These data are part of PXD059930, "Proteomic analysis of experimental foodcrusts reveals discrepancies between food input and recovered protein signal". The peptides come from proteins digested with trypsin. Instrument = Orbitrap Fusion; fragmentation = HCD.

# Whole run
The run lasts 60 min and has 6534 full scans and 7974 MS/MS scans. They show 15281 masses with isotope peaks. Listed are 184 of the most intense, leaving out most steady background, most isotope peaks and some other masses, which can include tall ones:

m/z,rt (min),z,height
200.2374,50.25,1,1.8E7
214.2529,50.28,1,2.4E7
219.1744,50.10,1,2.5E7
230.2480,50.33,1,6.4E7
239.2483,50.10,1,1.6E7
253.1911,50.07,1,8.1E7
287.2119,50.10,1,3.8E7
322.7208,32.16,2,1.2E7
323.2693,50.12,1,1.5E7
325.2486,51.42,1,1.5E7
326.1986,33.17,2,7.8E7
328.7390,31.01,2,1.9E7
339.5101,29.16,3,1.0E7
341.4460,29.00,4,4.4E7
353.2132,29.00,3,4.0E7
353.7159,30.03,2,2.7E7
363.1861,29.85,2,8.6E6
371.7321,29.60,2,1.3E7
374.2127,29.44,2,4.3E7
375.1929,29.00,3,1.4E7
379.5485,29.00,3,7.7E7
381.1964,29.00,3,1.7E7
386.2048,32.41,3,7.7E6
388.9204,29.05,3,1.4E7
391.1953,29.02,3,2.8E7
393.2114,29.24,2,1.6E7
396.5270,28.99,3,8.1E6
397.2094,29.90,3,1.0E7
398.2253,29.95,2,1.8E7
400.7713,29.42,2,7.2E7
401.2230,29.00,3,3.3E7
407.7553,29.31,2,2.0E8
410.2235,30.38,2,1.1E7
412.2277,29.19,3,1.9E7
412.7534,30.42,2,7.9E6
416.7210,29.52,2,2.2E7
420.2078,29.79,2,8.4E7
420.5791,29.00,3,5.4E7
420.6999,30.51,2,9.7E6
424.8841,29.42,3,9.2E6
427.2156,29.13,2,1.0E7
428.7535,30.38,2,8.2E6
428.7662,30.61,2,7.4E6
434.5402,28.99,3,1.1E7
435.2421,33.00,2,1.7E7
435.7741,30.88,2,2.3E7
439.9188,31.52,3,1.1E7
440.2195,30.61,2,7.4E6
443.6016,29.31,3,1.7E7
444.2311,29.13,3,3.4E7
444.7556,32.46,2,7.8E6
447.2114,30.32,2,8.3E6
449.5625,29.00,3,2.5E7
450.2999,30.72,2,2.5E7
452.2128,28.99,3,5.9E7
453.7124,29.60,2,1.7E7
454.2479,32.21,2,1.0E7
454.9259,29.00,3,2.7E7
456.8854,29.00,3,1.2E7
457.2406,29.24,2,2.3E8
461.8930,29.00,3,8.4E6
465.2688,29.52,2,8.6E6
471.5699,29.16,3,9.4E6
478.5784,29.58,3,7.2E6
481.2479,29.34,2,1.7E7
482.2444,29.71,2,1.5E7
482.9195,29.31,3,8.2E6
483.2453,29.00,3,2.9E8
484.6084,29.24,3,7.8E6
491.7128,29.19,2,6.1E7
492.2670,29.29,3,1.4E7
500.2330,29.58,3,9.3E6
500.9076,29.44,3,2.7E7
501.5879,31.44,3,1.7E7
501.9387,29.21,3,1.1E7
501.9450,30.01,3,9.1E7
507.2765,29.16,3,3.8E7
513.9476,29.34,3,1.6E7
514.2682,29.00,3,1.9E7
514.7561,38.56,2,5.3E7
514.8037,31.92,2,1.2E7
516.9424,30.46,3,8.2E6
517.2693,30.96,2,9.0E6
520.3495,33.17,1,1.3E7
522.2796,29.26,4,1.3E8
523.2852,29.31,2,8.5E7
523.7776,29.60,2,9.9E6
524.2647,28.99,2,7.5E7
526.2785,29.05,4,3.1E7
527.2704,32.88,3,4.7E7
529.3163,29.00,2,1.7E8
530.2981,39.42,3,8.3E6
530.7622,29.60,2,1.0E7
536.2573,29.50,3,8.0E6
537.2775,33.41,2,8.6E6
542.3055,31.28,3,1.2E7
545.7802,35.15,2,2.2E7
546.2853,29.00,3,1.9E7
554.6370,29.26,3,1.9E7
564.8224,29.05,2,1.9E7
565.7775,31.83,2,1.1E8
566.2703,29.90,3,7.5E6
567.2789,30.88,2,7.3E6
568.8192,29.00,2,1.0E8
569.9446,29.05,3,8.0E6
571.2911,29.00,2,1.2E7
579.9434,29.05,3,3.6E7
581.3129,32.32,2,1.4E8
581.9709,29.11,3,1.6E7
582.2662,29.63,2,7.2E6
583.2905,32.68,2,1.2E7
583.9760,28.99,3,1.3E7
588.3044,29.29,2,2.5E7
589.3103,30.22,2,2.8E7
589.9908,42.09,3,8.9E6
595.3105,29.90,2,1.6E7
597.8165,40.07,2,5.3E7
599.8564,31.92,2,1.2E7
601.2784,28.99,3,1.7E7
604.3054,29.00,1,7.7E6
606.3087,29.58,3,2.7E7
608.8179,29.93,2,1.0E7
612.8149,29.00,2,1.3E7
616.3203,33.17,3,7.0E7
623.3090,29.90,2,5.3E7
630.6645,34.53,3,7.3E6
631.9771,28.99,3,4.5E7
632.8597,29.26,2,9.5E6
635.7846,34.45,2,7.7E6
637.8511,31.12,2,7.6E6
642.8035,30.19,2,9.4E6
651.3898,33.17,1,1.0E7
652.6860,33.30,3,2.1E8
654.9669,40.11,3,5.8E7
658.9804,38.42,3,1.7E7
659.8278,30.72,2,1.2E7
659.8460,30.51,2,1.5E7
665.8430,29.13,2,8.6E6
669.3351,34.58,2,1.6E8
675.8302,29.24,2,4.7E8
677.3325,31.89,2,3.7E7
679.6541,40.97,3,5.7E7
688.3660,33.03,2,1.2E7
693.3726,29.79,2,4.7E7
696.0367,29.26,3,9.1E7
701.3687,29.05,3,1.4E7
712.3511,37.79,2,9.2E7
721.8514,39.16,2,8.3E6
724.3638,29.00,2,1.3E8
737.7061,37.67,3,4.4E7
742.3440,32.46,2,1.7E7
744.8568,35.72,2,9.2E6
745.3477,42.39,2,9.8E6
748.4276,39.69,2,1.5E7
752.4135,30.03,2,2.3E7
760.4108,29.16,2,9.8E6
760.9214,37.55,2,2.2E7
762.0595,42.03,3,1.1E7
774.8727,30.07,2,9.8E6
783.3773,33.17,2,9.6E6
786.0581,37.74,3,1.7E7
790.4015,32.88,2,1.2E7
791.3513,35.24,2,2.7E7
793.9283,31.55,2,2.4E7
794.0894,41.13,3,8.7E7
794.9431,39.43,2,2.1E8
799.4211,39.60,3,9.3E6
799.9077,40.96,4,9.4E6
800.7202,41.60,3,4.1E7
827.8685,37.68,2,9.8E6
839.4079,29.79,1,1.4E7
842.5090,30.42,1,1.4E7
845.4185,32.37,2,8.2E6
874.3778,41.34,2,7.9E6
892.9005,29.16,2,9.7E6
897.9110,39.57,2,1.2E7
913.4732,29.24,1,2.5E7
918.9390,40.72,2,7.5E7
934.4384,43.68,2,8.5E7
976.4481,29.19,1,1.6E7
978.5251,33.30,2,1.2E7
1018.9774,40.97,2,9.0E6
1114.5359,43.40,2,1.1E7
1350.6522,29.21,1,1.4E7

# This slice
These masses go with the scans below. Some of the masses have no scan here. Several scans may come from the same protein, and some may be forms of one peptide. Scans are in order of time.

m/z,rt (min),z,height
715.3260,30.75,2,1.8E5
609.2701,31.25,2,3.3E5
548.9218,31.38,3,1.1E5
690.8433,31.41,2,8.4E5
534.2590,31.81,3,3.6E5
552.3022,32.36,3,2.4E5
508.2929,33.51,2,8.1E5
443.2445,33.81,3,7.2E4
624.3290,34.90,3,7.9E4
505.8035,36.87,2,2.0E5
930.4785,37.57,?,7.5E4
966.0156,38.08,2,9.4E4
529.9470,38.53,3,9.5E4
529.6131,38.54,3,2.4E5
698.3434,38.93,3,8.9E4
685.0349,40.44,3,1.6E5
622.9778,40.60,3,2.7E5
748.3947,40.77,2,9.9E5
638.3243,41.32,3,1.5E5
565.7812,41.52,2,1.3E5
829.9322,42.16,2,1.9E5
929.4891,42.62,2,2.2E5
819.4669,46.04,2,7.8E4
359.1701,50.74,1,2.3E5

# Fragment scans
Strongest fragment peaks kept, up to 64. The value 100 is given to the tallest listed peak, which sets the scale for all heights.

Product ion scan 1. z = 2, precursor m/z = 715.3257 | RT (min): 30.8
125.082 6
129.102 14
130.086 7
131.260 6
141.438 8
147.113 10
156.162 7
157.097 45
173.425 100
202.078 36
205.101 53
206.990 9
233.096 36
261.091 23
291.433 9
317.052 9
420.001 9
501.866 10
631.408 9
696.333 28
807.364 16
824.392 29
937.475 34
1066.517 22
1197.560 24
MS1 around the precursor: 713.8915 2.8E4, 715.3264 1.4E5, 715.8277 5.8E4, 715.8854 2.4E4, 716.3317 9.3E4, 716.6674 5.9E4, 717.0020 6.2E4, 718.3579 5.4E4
Matched peaks: 147.113 (y1), 696.333 (y6), 824.392 (y7), 937.475 (y8), 1066.517 (y9), 1197.560 (y10), 233.096 (b2), 129.102 (y1-H2O), 130.086 (y1-NH3), 807.364 (y7-NH3), 205.101 (a2), 261.091 (internal ME)
Candidates:
  TMMEIQSNNAYK, probability 0.99
Protein: Nebulin isoform X1 (LOC100194727, A0ABM3DPL0, Salmo salar)

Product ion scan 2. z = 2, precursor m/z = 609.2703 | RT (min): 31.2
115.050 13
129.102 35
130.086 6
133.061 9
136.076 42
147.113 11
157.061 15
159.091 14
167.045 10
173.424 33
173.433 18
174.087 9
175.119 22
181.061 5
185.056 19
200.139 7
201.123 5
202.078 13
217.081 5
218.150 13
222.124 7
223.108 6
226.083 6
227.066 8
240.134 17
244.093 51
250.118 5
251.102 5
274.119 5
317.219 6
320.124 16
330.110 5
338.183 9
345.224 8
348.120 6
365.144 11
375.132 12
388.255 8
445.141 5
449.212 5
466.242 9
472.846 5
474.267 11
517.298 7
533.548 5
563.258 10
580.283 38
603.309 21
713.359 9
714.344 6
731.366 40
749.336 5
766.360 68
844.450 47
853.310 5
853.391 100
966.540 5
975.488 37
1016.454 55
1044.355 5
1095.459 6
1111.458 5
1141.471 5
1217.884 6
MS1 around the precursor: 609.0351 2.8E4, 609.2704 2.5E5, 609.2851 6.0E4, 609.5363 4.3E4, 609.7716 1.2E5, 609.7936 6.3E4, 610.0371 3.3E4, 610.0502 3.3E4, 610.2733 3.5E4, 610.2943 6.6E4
Matched peaks: 175.119 (y1), 338.183 (y2), 466.242 (y3), 580.283 (y4), 766.360 (y5), 853.391 (y6), 1016.454 (y7), 365.144 (b3), 449.212 (y3-NH3), 563.258 (y4-NH3), 749.336 (y5-NH3), 185.056 (b2-NH3), 348.120 (b3-NH3), 174.087 (a2), 223.108 (internal YS-CO), 251.102 (internal YS), 274.119 (internal SW), 136.076 (immonium Y), 159.091 (immonium W)
Candidates:
  SNYSWNQYR, probability 0.99
Protein: Nebulin isoform X1 (LOC100194727, A0ABM3DPL0, Salmo salar)

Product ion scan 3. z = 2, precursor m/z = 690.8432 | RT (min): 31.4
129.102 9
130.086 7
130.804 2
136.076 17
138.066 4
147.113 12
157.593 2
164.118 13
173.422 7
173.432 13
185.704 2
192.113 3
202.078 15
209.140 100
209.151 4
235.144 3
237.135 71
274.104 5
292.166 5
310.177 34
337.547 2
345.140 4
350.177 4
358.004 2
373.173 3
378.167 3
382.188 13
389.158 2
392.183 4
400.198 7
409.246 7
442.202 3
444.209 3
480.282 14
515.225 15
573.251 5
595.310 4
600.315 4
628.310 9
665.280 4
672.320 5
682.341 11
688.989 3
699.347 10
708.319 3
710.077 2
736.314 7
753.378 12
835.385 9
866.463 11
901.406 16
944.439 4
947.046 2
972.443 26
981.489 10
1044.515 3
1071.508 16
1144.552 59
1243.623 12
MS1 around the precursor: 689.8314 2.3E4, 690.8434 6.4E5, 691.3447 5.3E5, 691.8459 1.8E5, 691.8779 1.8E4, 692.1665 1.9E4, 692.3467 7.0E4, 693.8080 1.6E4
Matched peaks: 147.113 (y1), 310.177 (y2), 409.246 (y3), 480.282 (y4), 595.310 (y5), 682.341 (y6), 753.378 (y7), 866.463 (y8), 981.489 (y9), 1144.552 (y10), 1243.623 (y11), 237.135 (b2), 400.198 (b3), 515.225 (b4), 628.310 (b5), 699.347 (b6), 350.177 (b6++), 901.406 (b8), 972.443 (b9), 1071.508 (b10), 129.102 (y1-H2O), 130.086 (y1-NH3), 292.166 (y2-H2O), 382.188 (b3-H2O), 442.202 (b8-H2O++), 209.140 (a2), 600.315 (a5), 274.104 (internal ASD), 345.140 (internal ASDA), 373.173 (internal SDAV), 378.167 (internal VYD), 392.183 (internal YDI), 136.076 (immonium Y)
Candidates:
  HVYDIASDAVYK, probability 0.99
Protein: Nebulin isoform X1 (LOC100194727, A0ABM3DPL0, Salmo salar)

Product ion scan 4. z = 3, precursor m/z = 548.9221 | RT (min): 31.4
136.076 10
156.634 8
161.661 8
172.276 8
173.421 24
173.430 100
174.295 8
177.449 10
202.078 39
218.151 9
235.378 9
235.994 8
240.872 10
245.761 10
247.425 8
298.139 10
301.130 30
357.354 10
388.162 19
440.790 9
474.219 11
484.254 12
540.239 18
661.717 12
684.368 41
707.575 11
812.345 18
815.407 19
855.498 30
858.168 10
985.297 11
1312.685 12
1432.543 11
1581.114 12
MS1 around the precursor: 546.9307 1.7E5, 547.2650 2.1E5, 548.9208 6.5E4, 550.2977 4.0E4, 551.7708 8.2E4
Matched peaks: 218.151 (y2), 484.254 (y4), 684.368 (y6), 815.407 (y7), 301.130 (b2), 388.162 (b3), 812.345 (b7-H2O), 136.076 (immonium Y)
Candidates:
  YHSPVDMMSLEHAK, probability 0.90
Protein: Nebulin isoform X1 (LOC100194727, A0ABM3DPL0, Salmo salar)

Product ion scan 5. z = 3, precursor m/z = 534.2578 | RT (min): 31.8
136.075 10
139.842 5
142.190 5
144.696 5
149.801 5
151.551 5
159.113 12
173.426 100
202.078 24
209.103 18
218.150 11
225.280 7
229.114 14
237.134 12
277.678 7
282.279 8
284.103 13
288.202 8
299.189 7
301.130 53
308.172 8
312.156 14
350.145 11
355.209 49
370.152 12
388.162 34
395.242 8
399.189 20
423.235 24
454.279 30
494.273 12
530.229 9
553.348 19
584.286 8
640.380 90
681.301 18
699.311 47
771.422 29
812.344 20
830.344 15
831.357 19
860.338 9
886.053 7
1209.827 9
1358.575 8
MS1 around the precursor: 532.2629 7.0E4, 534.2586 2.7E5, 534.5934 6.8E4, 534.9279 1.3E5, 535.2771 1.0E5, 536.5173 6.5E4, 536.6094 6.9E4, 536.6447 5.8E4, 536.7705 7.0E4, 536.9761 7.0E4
Matched peaks: 218.150 (y2), 355.209 (y3), 454.279 (y4), 553.348 (y5), 640.380 (y6), 771.422 (y7), 301.130 (b2), 388.162 (b3), 584.286 (b5), 699.311 (b6), 830.344 (b7), 370.152 (b3-H2O), 681.301 (b6-H2O), 812.344 (b7-H2O), 209.103 (internal HA), 237.134 (internal VH), 308.172 (internal VHA), 312.156 (internal PVD), 399.189 (internal SPVD), 423.235 (internal SVVH), 136.075 (immonium Y)
Candidates:
  YHSPVDMMSVVHAK, probability 0.99
Protein: Nebulin isoform X1 (LOC100194727, A0ABM3DPL0, Salmo salar)

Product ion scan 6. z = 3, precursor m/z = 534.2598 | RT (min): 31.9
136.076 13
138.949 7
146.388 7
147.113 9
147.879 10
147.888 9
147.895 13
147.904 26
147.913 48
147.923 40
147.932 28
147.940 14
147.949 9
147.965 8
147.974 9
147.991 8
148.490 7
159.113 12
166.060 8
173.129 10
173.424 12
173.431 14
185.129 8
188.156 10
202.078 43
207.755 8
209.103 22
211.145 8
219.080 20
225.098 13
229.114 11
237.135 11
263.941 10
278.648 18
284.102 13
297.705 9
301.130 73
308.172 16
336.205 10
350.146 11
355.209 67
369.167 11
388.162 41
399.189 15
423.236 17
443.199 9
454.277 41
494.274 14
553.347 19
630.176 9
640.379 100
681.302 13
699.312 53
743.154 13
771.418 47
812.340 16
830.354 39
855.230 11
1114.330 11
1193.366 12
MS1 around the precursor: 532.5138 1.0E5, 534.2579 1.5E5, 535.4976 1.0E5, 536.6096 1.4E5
The same precursor as scan 5 and at about the same time. The peaks in common include that scan's b3, b6, b7, y3, y4, y5, y6 and y7.
Matched peaks: 147.113 (y1), 355.209 (y3), 454.277 (y4), 553.347 (y5), 640.379 (y6), 771.418 (y7), 301.130 (b2), 388.162 (b3), 699.312 (b6), 830.354 (b7), 681.302 (b6-H2O), 812.340 (b7-H2O), 209.103 (internal HA), 219.080 (internal MS), 225.098 (internal HS), 237.135 (internal VH), 308.172 (internal VHA), 336.205 (internal VVH), 399.189 (internal SPVD), 423.236 (internal SVVH), 443.199 (internal PVDM), 136.076 (immonium Y)
Candidates:
  YHSPVDMMSVVHAK, probability 0.99
Protein: Nebulin isoform X1 (LOC100194727, A0ABM3DPL0, Salmo salar)

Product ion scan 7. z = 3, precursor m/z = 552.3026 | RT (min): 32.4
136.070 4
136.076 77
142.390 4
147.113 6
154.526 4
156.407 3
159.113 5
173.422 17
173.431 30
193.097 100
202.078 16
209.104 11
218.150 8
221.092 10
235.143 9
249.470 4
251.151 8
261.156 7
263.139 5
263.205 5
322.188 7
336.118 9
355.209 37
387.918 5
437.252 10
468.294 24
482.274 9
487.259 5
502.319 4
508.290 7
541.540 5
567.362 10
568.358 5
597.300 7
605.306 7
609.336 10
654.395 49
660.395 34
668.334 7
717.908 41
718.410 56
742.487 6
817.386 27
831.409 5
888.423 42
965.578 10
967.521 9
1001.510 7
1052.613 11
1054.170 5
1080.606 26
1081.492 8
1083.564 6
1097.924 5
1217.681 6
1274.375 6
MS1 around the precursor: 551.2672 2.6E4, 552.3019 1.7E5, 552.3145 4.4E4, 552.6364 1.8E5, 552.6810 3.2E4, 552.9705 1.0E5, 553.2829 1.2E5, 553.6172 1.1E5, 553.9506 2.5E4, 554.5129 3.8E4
Matched peaks: 147.113 (y1), 218.150 (y2), 355.209 (y3), 468.294 (y4), 567.362 (y5), 654.395 (y6), 660.395 (y12++), 717.908 (y13++), 221.092 (b2), 336.118 (b3), 605.306 (b5), 817.386 (b7), 888.423 (b8), 1001.510 (b9), 193.097 (a2), 209.104 (internal HA), 251.151 (internal IH), 322.188 (internal IHA), 437.252 (internal SVIH), 482.274 (internal DIRP), 136.076 (immonium Y), 718.410 (y13++ M+1)
Candidates:
  GYDIRPDAISVIHAK, probability 0.99
Protein: Nebulin isoform X1 (LOC100194727, A0ABM3DPL0, Salmo salar)

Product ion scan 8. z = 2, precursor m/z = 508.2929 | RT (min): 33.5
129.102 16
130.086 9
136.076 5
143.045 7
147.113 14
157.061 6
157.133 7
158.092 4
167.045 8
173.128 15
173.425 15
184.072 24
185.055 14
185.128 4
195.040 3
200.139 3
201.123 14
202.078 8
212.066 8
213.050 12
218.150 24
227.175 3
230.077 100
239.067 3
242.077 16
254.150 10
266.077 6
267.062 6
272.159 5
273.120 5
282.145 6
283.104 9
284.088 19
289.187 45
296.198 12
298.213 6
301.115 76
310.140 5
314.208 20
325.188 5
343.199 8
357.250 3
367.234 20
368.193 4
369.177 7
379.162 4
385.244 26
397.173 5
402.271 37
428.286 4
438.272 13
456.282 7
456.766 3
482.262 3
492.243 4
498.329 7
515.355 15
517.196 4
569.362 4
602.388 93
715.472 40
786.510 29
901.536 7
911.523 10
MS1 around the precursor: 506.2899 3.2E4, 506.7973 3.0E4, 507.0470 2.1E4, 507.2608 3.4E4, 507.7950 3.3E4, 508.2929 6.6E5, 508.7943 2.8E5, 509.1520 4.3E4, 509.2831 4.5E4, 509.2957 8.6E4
Matched peaks: 147.113 (y1), 218.150 (y2), 289.187 (y3), 402.271 (y4), 515.355 (y5), 602.388 (y6), 715.472 (y7), 786.510 (y8), 901.536 (y9), 230.077 (b2), 301.115 (b3), 129.102 (y1-H2O), 130.086 (y1-NH3), 200.139 (y2-H2O), 201.123 (y2-NH3), 272.159 (y3-NH3), 385.244 (y4-NH3), 498.329 (y5-NH3), 212.066 (b2-H2O), 213.050 (b2-NH3), 283.104 (b3-H2O), 284.088 (b3-NH3), 397.173 (b4-NH3), 273.120 (a3), 157.133 (internal AI-CO), 185.128 (internal AI), 227.175 (internal II), 296.198 (internal ISI-H2O), 298.213 (internal IIA), 314.208 (internal ISI)
Candidates:
  NDAISIIAAK, probability 0.99
Protein: Nebulin isoform X1 (LOC100194727, A0ABM3DPL0, Salmo salar)

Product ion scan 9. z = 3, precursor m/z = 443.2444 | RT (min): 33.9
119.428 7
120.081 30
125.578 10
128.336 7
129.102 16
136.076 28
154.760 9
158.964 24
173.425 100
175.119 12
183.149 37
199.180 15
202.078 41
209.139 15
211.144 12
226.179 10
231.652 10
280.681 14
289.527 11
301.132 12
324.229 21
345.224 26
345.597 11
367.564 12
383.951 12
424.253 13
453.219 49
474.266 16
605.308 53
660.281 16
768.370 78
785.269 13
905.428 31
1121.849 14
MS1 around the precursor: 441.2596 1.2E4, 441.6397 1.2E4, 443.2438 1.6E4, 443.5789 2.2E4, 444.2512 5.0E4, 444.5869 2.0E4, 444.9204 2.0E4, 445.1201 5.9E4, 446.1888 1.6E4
Matched peaks: 175.119 (y1), 345.224 (y3), 474.266 (y4), 605.308 (y5), 768.370 (y6), 905.428 (y7), 453.219 (y7++), 211.144 (b2), 324.229 (b3), 280.681 (b5++), 183.149 (a2), 301.132 (internal HY), 136.076 (immonium Y)
Candidates:
  PLLVHYMEVAR, probability 0.99
Protein: Nebulin isoform X1 (LOC100194727, A0ABM3DPL0, Salmo salar)

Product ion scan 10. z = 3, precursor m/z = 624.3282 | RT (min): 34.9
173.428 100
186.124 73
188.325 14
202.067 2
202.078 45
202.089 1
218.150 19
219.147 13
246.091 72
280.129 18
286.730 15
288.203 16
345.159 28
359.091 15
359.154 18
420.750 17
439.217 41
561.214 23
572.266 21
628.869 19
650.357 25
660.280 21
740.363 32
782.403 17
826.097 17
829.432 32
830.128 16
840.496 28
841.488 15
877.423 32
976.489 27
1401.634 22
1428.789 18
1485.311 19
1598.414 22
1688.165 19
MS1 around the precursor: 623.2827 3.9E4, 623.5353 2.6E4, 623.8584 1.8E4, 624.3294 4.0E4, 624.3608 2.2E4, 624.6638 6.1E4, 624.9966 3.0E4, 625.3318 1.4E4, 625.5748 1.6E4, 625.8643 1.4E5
Matched peaks: 218.150 (y2), 740.363 (y6), 877.423 (y7), 439.217 (y7++), 976.489 (y8), 650.357 (y11++), 829.432 (y14++), 572.266 (b5), 782.403 (b7), 186.124 (a2), 359.154 (internal KDD), 561.214 (internal HYME)
Candidates:
  NVKDDPLLVHYMEVAK, probability 0.90
Protein: Nebulin isoform X1 (LOC100194727, A0ABM3DPL0, Salmo salar)

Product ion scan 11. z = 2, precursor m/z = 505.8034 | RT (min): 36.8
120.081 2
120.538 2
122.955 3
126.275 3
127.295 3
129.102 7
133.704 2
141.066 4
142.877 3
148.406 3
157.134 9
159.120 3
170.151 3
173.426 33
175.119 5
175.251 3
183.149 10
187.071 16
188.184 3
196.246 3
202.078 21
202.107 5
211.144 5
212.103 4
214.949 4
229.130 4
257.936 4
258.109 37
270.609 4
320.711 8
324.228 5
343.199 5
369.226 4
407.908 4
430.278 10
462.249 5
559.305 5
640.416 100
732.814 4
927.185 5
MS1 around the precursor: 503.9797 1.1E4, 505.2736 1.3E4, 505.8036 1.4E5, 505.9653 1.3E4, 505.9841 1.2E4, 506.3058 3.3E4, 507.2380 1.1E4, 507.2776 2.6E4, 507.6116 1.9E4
Matched peaks: 175.119 (y1), 430.278 (y4), 640.416 (y6), 320.711 (y6++), 187.071 (b2), 258.109 (b3), 229.130 (y2-NH3), 183.149 (internal IP-CO), 211.144 (internal IP), 324.228 (internal IPI)
Candidates:
  ADAIPILAAR, probability 0.98
Protein: Nebulin isoform X1 (LOC100194727, A0ABM3DPL0, Salmo salar)

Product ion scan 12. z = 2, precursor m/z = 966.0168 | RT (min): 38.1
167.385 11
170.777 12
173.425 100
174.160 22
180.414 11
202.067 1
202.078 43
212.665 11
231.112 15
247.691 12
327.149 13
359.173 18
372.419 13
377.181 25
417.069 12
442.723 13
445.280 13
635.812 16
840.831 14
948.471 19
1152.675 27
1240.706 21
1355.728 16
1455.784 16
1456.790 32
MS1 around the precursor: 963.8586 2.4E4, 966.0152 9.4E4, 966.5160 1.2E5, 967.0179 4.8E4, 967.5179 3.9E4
Matched peaks: 445.280 (y4), 1152.675 (y11), 1455.784 (y14), 377.181 (b3), 231.112 (b2-H2O), 359.173 (b3-H2O)
Candidates:
  FTQVTDSPVQLQAAINAK, probability 0.60
  something unlisted, probability 0.40
Protein: Nebulin isoform X1 (LOC100194727, A0ABM3DPL0, Salmo salar), if the peptide is right

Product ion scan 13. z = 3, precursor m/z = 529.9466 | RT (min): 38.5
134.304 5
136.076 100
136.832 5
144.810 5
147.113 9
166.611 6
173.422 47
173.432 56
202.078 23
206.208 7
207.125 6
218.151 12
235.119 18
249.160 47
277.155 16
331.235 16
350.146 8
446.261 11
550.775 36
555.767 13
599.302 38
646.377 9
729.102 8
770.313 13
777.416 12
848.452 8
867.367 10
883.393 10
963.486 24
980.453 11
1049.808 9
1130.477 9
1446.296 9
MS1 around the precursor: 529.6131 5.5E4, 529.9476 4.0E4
Matched peaks: 147.113 (y1), 218.151 (y2), 331.235 (y3), 446.261 (y4), 646.377 (y6), 777.416 (y7), 848.452 (y8), 963.486 (y9), 550.775 (y10++), 599.302 (y11++), 277.155 (b2), 249.160 (a2), 207.125 (internal PH-CO), 235.119 (internal PH), 350.146 (internal PHD), 136.076 (immonium Y)
Candidates:
  YLLPHDAMSLDLAK picked at isotope +1, probability 0.99
Protein: Nebulin isoform X1 (LOC100194727, A0ABM3DPL0, Salmo salar)

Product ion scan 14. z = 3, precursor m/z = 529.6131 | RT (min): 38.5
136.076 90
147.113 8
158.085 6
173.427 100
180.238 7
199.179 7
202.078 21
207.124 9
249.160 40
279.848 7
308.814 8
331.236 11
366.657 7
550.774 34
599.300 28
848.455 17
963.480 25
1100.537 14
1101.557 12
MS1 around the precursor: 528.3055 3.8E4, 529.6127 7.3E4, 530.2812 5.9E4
Matched peaks: 147.113 (y1), 331.236 (y3), 848.455 (y8), 963.480 (y9), 1100.537 (y10), 550.774 (y10++), 599.300 (y11++), 249.160 (a2), 136.076 (immonium Y)
Candidates:
  YLLPHDAMSLDLAK, probability 0.90
Protein: Nebulin isoform X1 (LOC100194727, A0ABM3DPL0, Salmo salar)

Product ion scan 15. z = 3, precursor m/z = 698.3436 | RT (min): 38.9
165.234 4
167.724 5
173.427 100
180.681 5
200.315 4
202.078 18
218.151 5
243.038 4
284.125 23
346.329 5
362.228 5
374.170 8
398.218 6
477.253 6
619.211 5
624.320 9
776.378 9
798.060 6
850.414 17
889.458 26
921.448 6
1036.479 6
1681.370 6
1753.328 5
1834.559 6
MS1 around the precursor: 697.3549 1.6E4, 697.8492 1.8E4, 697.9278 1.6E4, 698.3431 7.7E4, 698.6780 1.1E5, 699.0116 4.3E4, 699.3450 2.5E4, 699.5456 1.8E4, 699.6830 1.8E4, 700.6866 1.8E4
Matched peaks: 218.151 (y2), 477.253 (y4), 624.320 (y5), 850.414 (y7), 921.448 (y8), 1036.479 (y9), 398.218 (b3), 776.378 (b6), 889.458 (b7), 284.125 (internal PAD), 374.170 (internal PEF)
Candidates:
  FLHTYNLPADAPEFMQAK, probability 0.99
Protein: Nebulin isoform X1 (LOC100194727, A0ABM3DPL0, Salmo salar)

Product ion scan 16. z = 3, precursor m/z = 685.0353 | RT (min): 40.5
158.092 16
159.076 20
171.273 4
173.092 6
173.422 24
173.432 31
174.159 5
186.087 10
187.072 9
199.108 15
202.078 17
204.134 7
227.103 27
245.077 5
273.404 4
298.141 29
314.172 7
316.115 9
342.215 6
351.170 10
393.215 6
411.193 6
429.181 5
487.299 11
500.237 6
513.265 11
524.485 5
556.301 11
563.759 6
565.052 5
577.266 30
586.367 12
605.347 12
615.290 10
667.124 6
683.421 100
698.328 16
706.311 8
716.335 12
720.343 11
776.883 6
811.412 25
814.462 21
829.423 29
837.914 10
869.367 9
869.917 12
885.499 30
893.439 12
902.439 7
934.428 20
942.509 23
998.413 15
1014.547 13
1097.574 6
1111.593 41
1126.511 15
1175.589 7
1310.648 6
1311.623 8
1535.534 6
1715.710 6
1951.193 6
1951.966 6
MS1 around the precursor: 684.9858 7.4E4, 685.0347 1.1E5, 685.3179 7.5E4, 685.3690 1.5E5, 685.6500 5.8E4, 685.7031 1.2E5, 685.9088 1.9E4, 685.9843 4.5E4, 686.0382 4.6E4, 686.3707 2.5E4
Matched peaks: 487.299 (y4), 586.367 (y5), 683.421 (y6), 342.215 (y6++), 814.462 (y7), 885.499 (y8), 1014.547 (y9), 1111.593 (y10), 556.301 (y10++), 615.290 (b5), 716.335 (b6), 829.423 (b7), 942.509 (b8), 158.092 (y1-NH3), 698.328 (b6-H2O), 811.412 (b7-H2O), 199.108 (internal PE-CO), 227.103 (internal PE), 298.141 (internal PEA), 429.181 (internal PEAM)
Candidates:
  SLHNYTLLPEAMPVQLAR, probability 0.99
Protein: Nebulin isoform X1 (LOC100194727, A0ABM3DPL0, Salmo salar)
Further peaks fit a co-eluting peptide: NAEDAIEALKEYEPEM[Oxidation]GK (3+, m/z 684.99): 186.087 (b2), 204.134 (y2), 351.170 (y3), 577.266 (y5), 706.311 (y6), 869.367 (y7), 998.413 (y8), 1126.511 (y9)

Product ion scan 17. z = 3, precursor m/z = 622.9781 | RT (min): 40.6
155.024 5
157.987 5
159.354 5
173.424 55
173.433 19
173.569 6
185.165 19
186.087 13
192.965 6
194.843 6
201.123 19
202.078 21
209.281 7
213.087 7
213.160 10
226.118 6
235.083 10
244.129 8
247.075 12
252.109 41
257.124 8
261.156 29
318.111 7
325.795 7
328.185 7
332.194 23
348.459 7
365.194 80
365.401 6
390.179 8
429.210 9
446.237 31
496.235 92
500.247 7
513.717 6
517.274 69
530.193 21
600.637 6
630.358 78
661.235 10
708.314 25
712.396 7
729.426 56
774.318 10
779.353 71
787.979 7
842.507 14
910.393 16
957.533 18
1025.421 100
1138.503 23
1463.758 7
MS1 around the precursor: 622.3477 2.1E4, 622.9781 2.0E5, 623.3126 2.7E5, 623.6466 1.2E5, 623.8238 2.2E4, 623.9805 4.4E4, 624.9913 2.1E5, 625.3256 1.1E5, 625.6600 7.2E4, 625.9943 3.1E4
Matched peaks: 261.156 (y2), 332.194 (y3), 446.237 (y4), 517.274 (y5), 630.358 (y6), 729.426 (y7), 842.507 (y8), 957.533 (y9), 252.109 (b2), 365.194 (b3), 496.235 (b4), 708.314 (b6), 779.353 (b7), 390.179 (b7++), 910.393 (b8), 1025.421 (b9), 1138.503 (b10), 244.129 (y2-NH3), 429.210 (y4-NH3), 500.247 (y5-NH3), 712.396 (y7-NH3), 235.083 (b2-NH3), 185.165 (internal IV-CO), 186.087 (internal AN), 213.087 (internal PD), 213.160 (internal IV), 247.075 (internal MD), 257.124 (internal ANA), 318.111 (internal DAM), 328.185 (internal DIV), 530.193 (internal PDAMD)
Candidates:
  NHIMPDAMDIVLANANK, probability 0.99
Protein: Nebulin isoform X1 (LOC100194727, A0ABM3DPL0, Salmo salar)

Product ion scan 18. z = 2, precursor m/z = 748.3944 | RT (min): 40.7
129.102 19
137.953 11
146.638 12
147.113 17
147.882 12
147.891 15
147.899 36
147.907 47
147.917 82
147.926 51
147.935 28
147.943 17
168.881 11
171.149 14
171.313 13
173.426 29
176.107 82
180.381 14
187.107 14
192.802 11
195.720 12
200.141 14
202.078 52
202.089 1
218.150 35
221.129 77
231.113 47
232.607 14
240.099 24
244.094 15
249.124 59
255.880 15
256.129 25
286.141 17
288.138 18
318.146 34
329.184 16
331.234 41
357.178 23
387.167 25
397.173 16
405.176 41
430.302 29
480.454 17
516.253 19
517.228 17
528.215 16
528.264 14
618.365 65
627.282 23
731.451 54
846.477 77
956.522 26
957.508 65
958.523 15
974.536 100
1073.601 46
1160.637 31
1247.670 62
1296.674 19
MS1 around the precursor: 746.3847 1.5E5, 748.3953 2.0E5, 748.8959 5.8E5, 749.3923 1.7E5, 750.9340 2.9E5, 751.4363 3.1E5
Matched peaks: 147.113 (y1), 218.150 (y2), 331.234 (y3), 430.302 (y4), 618.365 (y6), 731.451 (y7), 846.477 (y8), 974.536 (y9), 1073.601 (y10), 1160.637 (y11), 1247.670 (y12), 249.124 (b2), 129.102 (y1-H2O), 200.141 (y2-H2O), 956.522 (y9-H2O), 957.508 (y9-NH3), 231.113 (b2-H2O), 318.146 (b3-H2O), 405.176 (b4-H2O), 221.129 (a2), 187.107 (internal SV), 244.094 (internal QD), 286.141 (internal DIG), 288.138 (internal GMV), 357.178 (internal QDI)
Candidates:
  FTSSVQDIGMVLAK, probability 0.99
Protein: Nebulin isoform X1 (LOC100194727, A0ABM3DPL0, Salmo salar)

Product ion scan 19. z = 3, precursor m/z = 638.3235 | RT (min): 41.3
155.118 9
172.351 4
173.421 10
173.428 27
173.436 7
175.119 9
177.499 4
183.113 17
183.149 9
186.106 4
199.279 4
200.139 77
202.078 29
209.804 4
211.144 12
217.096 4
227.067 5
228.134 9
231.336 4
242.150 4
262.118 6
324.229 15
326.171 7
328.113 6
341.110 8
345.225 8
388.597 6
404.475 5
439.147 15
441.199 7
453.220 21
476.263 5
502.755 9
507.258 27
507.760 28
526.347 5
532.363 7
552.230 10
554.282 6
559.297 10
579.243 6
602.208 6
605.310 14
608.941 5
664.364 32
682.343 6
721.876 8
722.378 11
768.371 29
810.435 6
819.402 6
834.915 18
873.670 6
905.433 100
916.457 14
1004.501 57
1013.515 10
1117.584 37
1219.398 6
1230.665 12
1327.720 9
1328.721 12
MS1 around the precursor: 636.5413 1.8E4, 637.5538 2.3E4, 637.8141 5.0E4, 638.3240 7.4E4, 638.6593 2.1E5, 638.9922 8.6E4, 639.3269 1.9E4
Compared with scan 9, this peptide measures about 585.24 Da heavier. The peaks in common include scan 9's y1, y3, y5, y6, y7 and y7++.
Matched peaks: 175.119 (y1), 345.225 (y3), 605.310 (y5), 768.371 (y6), 905.433 (y7), 453.220 (y7++), 1004.501 (y8), 502.755 (y8++), 1117.584 (y9), 559.297 (y9++), 1230.665 (y10), 1327.720 (y11), 664.364 (y11++), 721.876 (y12++), 228.134 (b2), 834.915 (y14-NH3++), 200.139 (a2), 183.149 (internal PL-CO), 211.144 (internal PL), 242.150 (internal LQ), 324.229 (internal PLL), 326.171 (internal DPL), 328.113 (internal DDP), 441.199 (internal DDPL), 722.378 (y12++ M+1), 1328.721 (y11 M+1)
Candidates:
  NLQDDPLLVHYMEVAR, probability 0.99
Protein: Nebulin isoform X1 (LOC100194727, A0ABM3DPL0, Salmo salar)

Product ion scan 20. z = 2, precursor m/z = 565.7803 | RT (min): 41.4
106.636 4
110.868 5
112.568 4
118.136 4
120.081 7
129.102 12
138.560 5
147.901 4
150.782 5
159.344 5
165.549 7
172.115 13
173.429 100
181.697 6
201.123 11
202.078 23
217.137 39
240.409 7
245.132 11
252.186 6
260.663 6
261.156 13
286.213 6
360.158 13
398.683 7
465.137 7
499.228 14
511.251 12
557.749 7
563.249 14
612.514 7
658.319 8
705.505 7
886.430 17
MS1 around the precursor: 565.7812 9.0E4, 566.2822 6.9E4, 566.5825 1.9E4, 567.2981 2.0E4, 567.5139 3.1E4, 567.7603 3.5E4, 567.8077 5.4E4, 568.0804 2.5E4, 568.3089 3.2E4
Matched peaks: 261.156 (y2), 511.251 (y4), 658.319 (y5), 886.430 (y7), 245.132 (b2), 360.158 (b3), 129.102 (y1-H2O), 217.137 (a2), 120.081 (immonium F)
Candidates:
  MLDLFSYNK, probability 0.99
Protein: Nebulin isoform X1 (LOC100194727, A0ABM3DPL0, Salmo salar)

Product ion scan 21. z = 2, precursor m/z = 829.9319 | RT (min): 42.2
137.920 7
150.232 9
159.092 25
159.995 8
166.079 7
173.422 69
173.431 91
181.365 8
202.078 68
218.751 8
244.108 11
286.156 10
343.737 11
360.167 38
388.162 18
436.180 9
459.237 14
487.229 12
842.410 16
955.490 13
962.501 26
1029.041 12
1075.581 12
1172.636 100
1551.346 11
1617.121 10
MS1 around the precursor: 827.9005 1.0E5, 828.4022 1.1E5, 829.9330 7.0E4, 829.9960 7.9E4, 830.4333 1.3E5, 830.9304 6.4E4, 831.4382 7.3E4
Matched peaks: 962.501 (y9), 1075.581 (y10), 1172.636 (y11), 388.162 (b4), 487.229 (b5), 360.167 (a4), 459.237 (a5), 159.092 (immonium W)
Candidates:
  GSGWVPIGSMQVELAK, probability 0.90
Protein: Nebulin isoform X1 (LOC100194727, A0ABM3DPL0, Salmo salar)

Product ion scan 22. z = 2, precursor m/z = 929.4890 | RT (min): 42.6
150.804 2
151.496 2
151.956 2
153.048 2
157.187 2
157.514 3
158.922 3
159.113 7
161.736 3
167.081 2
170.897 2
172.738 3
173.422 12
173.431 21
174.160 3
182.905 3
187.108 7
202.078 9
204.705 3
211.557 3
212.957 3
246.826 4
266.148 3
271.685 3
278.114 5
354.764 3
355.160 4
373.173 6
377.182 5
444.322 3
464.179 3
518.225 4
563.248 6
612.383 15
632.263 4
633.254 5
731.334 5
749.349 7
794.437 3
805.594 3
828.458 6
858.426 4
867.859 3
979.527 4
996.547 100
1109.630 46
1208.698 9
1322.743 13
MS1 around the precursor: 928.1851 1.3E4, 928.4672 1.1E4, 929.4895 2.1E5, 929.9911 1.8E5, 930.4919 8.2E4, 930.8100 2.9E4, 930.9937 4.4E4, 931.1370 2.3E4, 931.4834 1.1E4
Matched peaks: 612.383 (y5), 828.458 (y7), 996.547 (y9), 1109.630 (y10), 1208.698 (y11), 1322.743 (y12), 187.108 (b2), 373.173 (b4), 749.349 (b7), 979.527 (y9-NH3), 355.160 (b4-H2O), 518.225 (b5-H2O), 632.263 (b6-H2O), 633.254 (b6-NH3), 731.334 (b7-H2O), 159.113 (a2), 278.114 (internal YN), 377.182 (internal YNV), 464.179 (internal ADYN)
Candidates:
  SVADYNVLPATDNPLLR, probability 0.99
Protein: Nebulin isoform X1 (LOC100194727, A0ABM3DPL0, Salmo salar)

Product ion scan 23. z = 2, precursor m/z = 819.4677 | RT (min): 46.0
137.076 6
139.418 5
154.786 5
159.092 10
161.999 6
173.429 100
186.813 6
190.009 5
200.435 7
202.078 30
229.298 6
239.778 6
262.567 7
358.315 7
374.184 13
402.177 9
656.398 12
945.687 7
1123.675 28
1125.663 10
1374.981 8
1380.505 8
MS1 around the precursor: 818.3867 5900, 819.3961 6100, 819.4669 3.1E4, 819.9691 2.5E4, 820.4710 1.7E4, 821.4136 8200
Matched peaks: 656.398 (y6), 1123.675 (y11), 402.177 (b4), 374.184 (a4), 159.092 (immonium W)
Candidates:
  GTGWIPIGSIPVELAK, probability 0.30
  GTGWIPIGSLPVELAK, probability 0.30
  something unlisted, probability 0.40
The I/L forms fit the peaks equally well.
Protein: Nebulin isoform X1 (LOC100194727, A0ABM3DPL0, Salmo salar), if the peptide is right

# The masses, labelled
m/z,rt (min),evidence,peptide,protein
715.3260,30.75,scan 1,TMMEIQSNNAYK,Nebulin isoform X1 (A0ABM3DPL0)
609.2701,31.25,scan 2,SNYSWNQYR,Nebulin isoform X1 (A0ABM3DPL0)
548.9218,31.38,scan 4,YHSPVDMMSLEHAK,Nebulin isoform X1 (A0ABM3DPL0)
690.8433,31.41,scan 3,HVYDIASDAVYK,Nebulin isoform X1 (A0ABM3DPL0)
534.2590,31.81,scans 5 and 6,YHSPVDMMSVVHAK,Nebulin isoform X1 (A0ABM3DPL0)
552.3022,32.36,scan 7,GYDIRPDAISVIHAK,Nebulin isoform X1 (A0ABM3DPL0)
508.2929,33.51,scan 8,NDAISIIAAK,Nebulin isoform X1 (A0ABM3DPL0)
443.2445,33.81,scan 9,PLLVHYMEVAR,Nebulin isoform X1 (A0ABM3DPL0)
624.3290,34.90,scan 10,NVKDDPLLVHYMEVAK,Nebulin isoform X1 (A0ABM3DPL0)
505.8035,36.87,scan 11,ADAIPILAAR,Nebulin isoform X1 (A0ABM3DPL0)
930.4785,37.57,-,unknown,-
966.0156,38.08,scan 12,FTQVTDSPVQLQAAINAK (uncertain),"Nebulin isoform X1 (A0ABM3DPL0), if the peptide is right"
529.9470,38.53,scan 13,YLLPHDAMSLDLAK picked at isotope +1,Nebulin isoform X1 (A0ABM3DPL0)
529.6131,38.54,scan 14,YLLPHDAMSLDLAK,Nebulin isoform X1 (A0ABM3DPL0)
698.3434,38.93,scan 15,FLHTYNLPADAPEFMQAK,Nebulin isoform X1 (A0ABM3DPL0)
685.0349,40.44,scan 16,SLHNYTLLPEAMPVQLAR,Nebulin isoform X1 (A0ABM3DPL0)
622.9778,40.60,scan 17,NHIMPDAMDIVLANANK,Nebulin isoform X1 (A0ABM3DPL0)
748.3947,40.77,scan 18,FTSSVQDIGMVLAK,Nebulin isoform X1 (A0ABM3DPL0)
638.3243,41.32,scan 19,NLQDDPLLVHYMEVAR,Nebulin isoform X1 (A0ABM3DPL0)
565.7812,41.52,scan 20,MLDLFSYNK,Nebulin isoform X1 (A0ABM3DPL0)
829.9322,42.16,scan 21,GSGWVPIGSMQVELAK,Nebulin isoform X1 (A0ABM3DPL0)
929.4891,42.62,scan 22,SVADYNVLPATDNPLLR,Nebulin isoform X1 (A0ABM3DPL0)
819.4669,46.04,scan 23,GTGWIPIGSIPVELAK (only a guess),"Nebulin isoform X1 (A0ABM3DPL0), if the peptide is right"
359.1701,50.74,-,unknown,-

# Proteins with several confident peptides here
- Scans 1, 2, 3, 4, 5, 6, 7, 8, 9, 10, 11, 13, 14, 15, 16, 17, 18, 19, 20, 21 and 22: 19 peptides of Nebulin isoform X1 (LOC100194727, A0ABM3DPL0, Salmo salar). These scans cover residues 75-83, 340-356, 659-672, 839-854, 872-885, 1003-1020, 1047-1056, 1083-1098, 1143-1172, 1181-1196, 1286-1300, 1360-1373, 1893-1904, 1947-1960, 1982-2007 and 2022-2031 of its 6208 residues. Scans 12 and 23 may belong here too.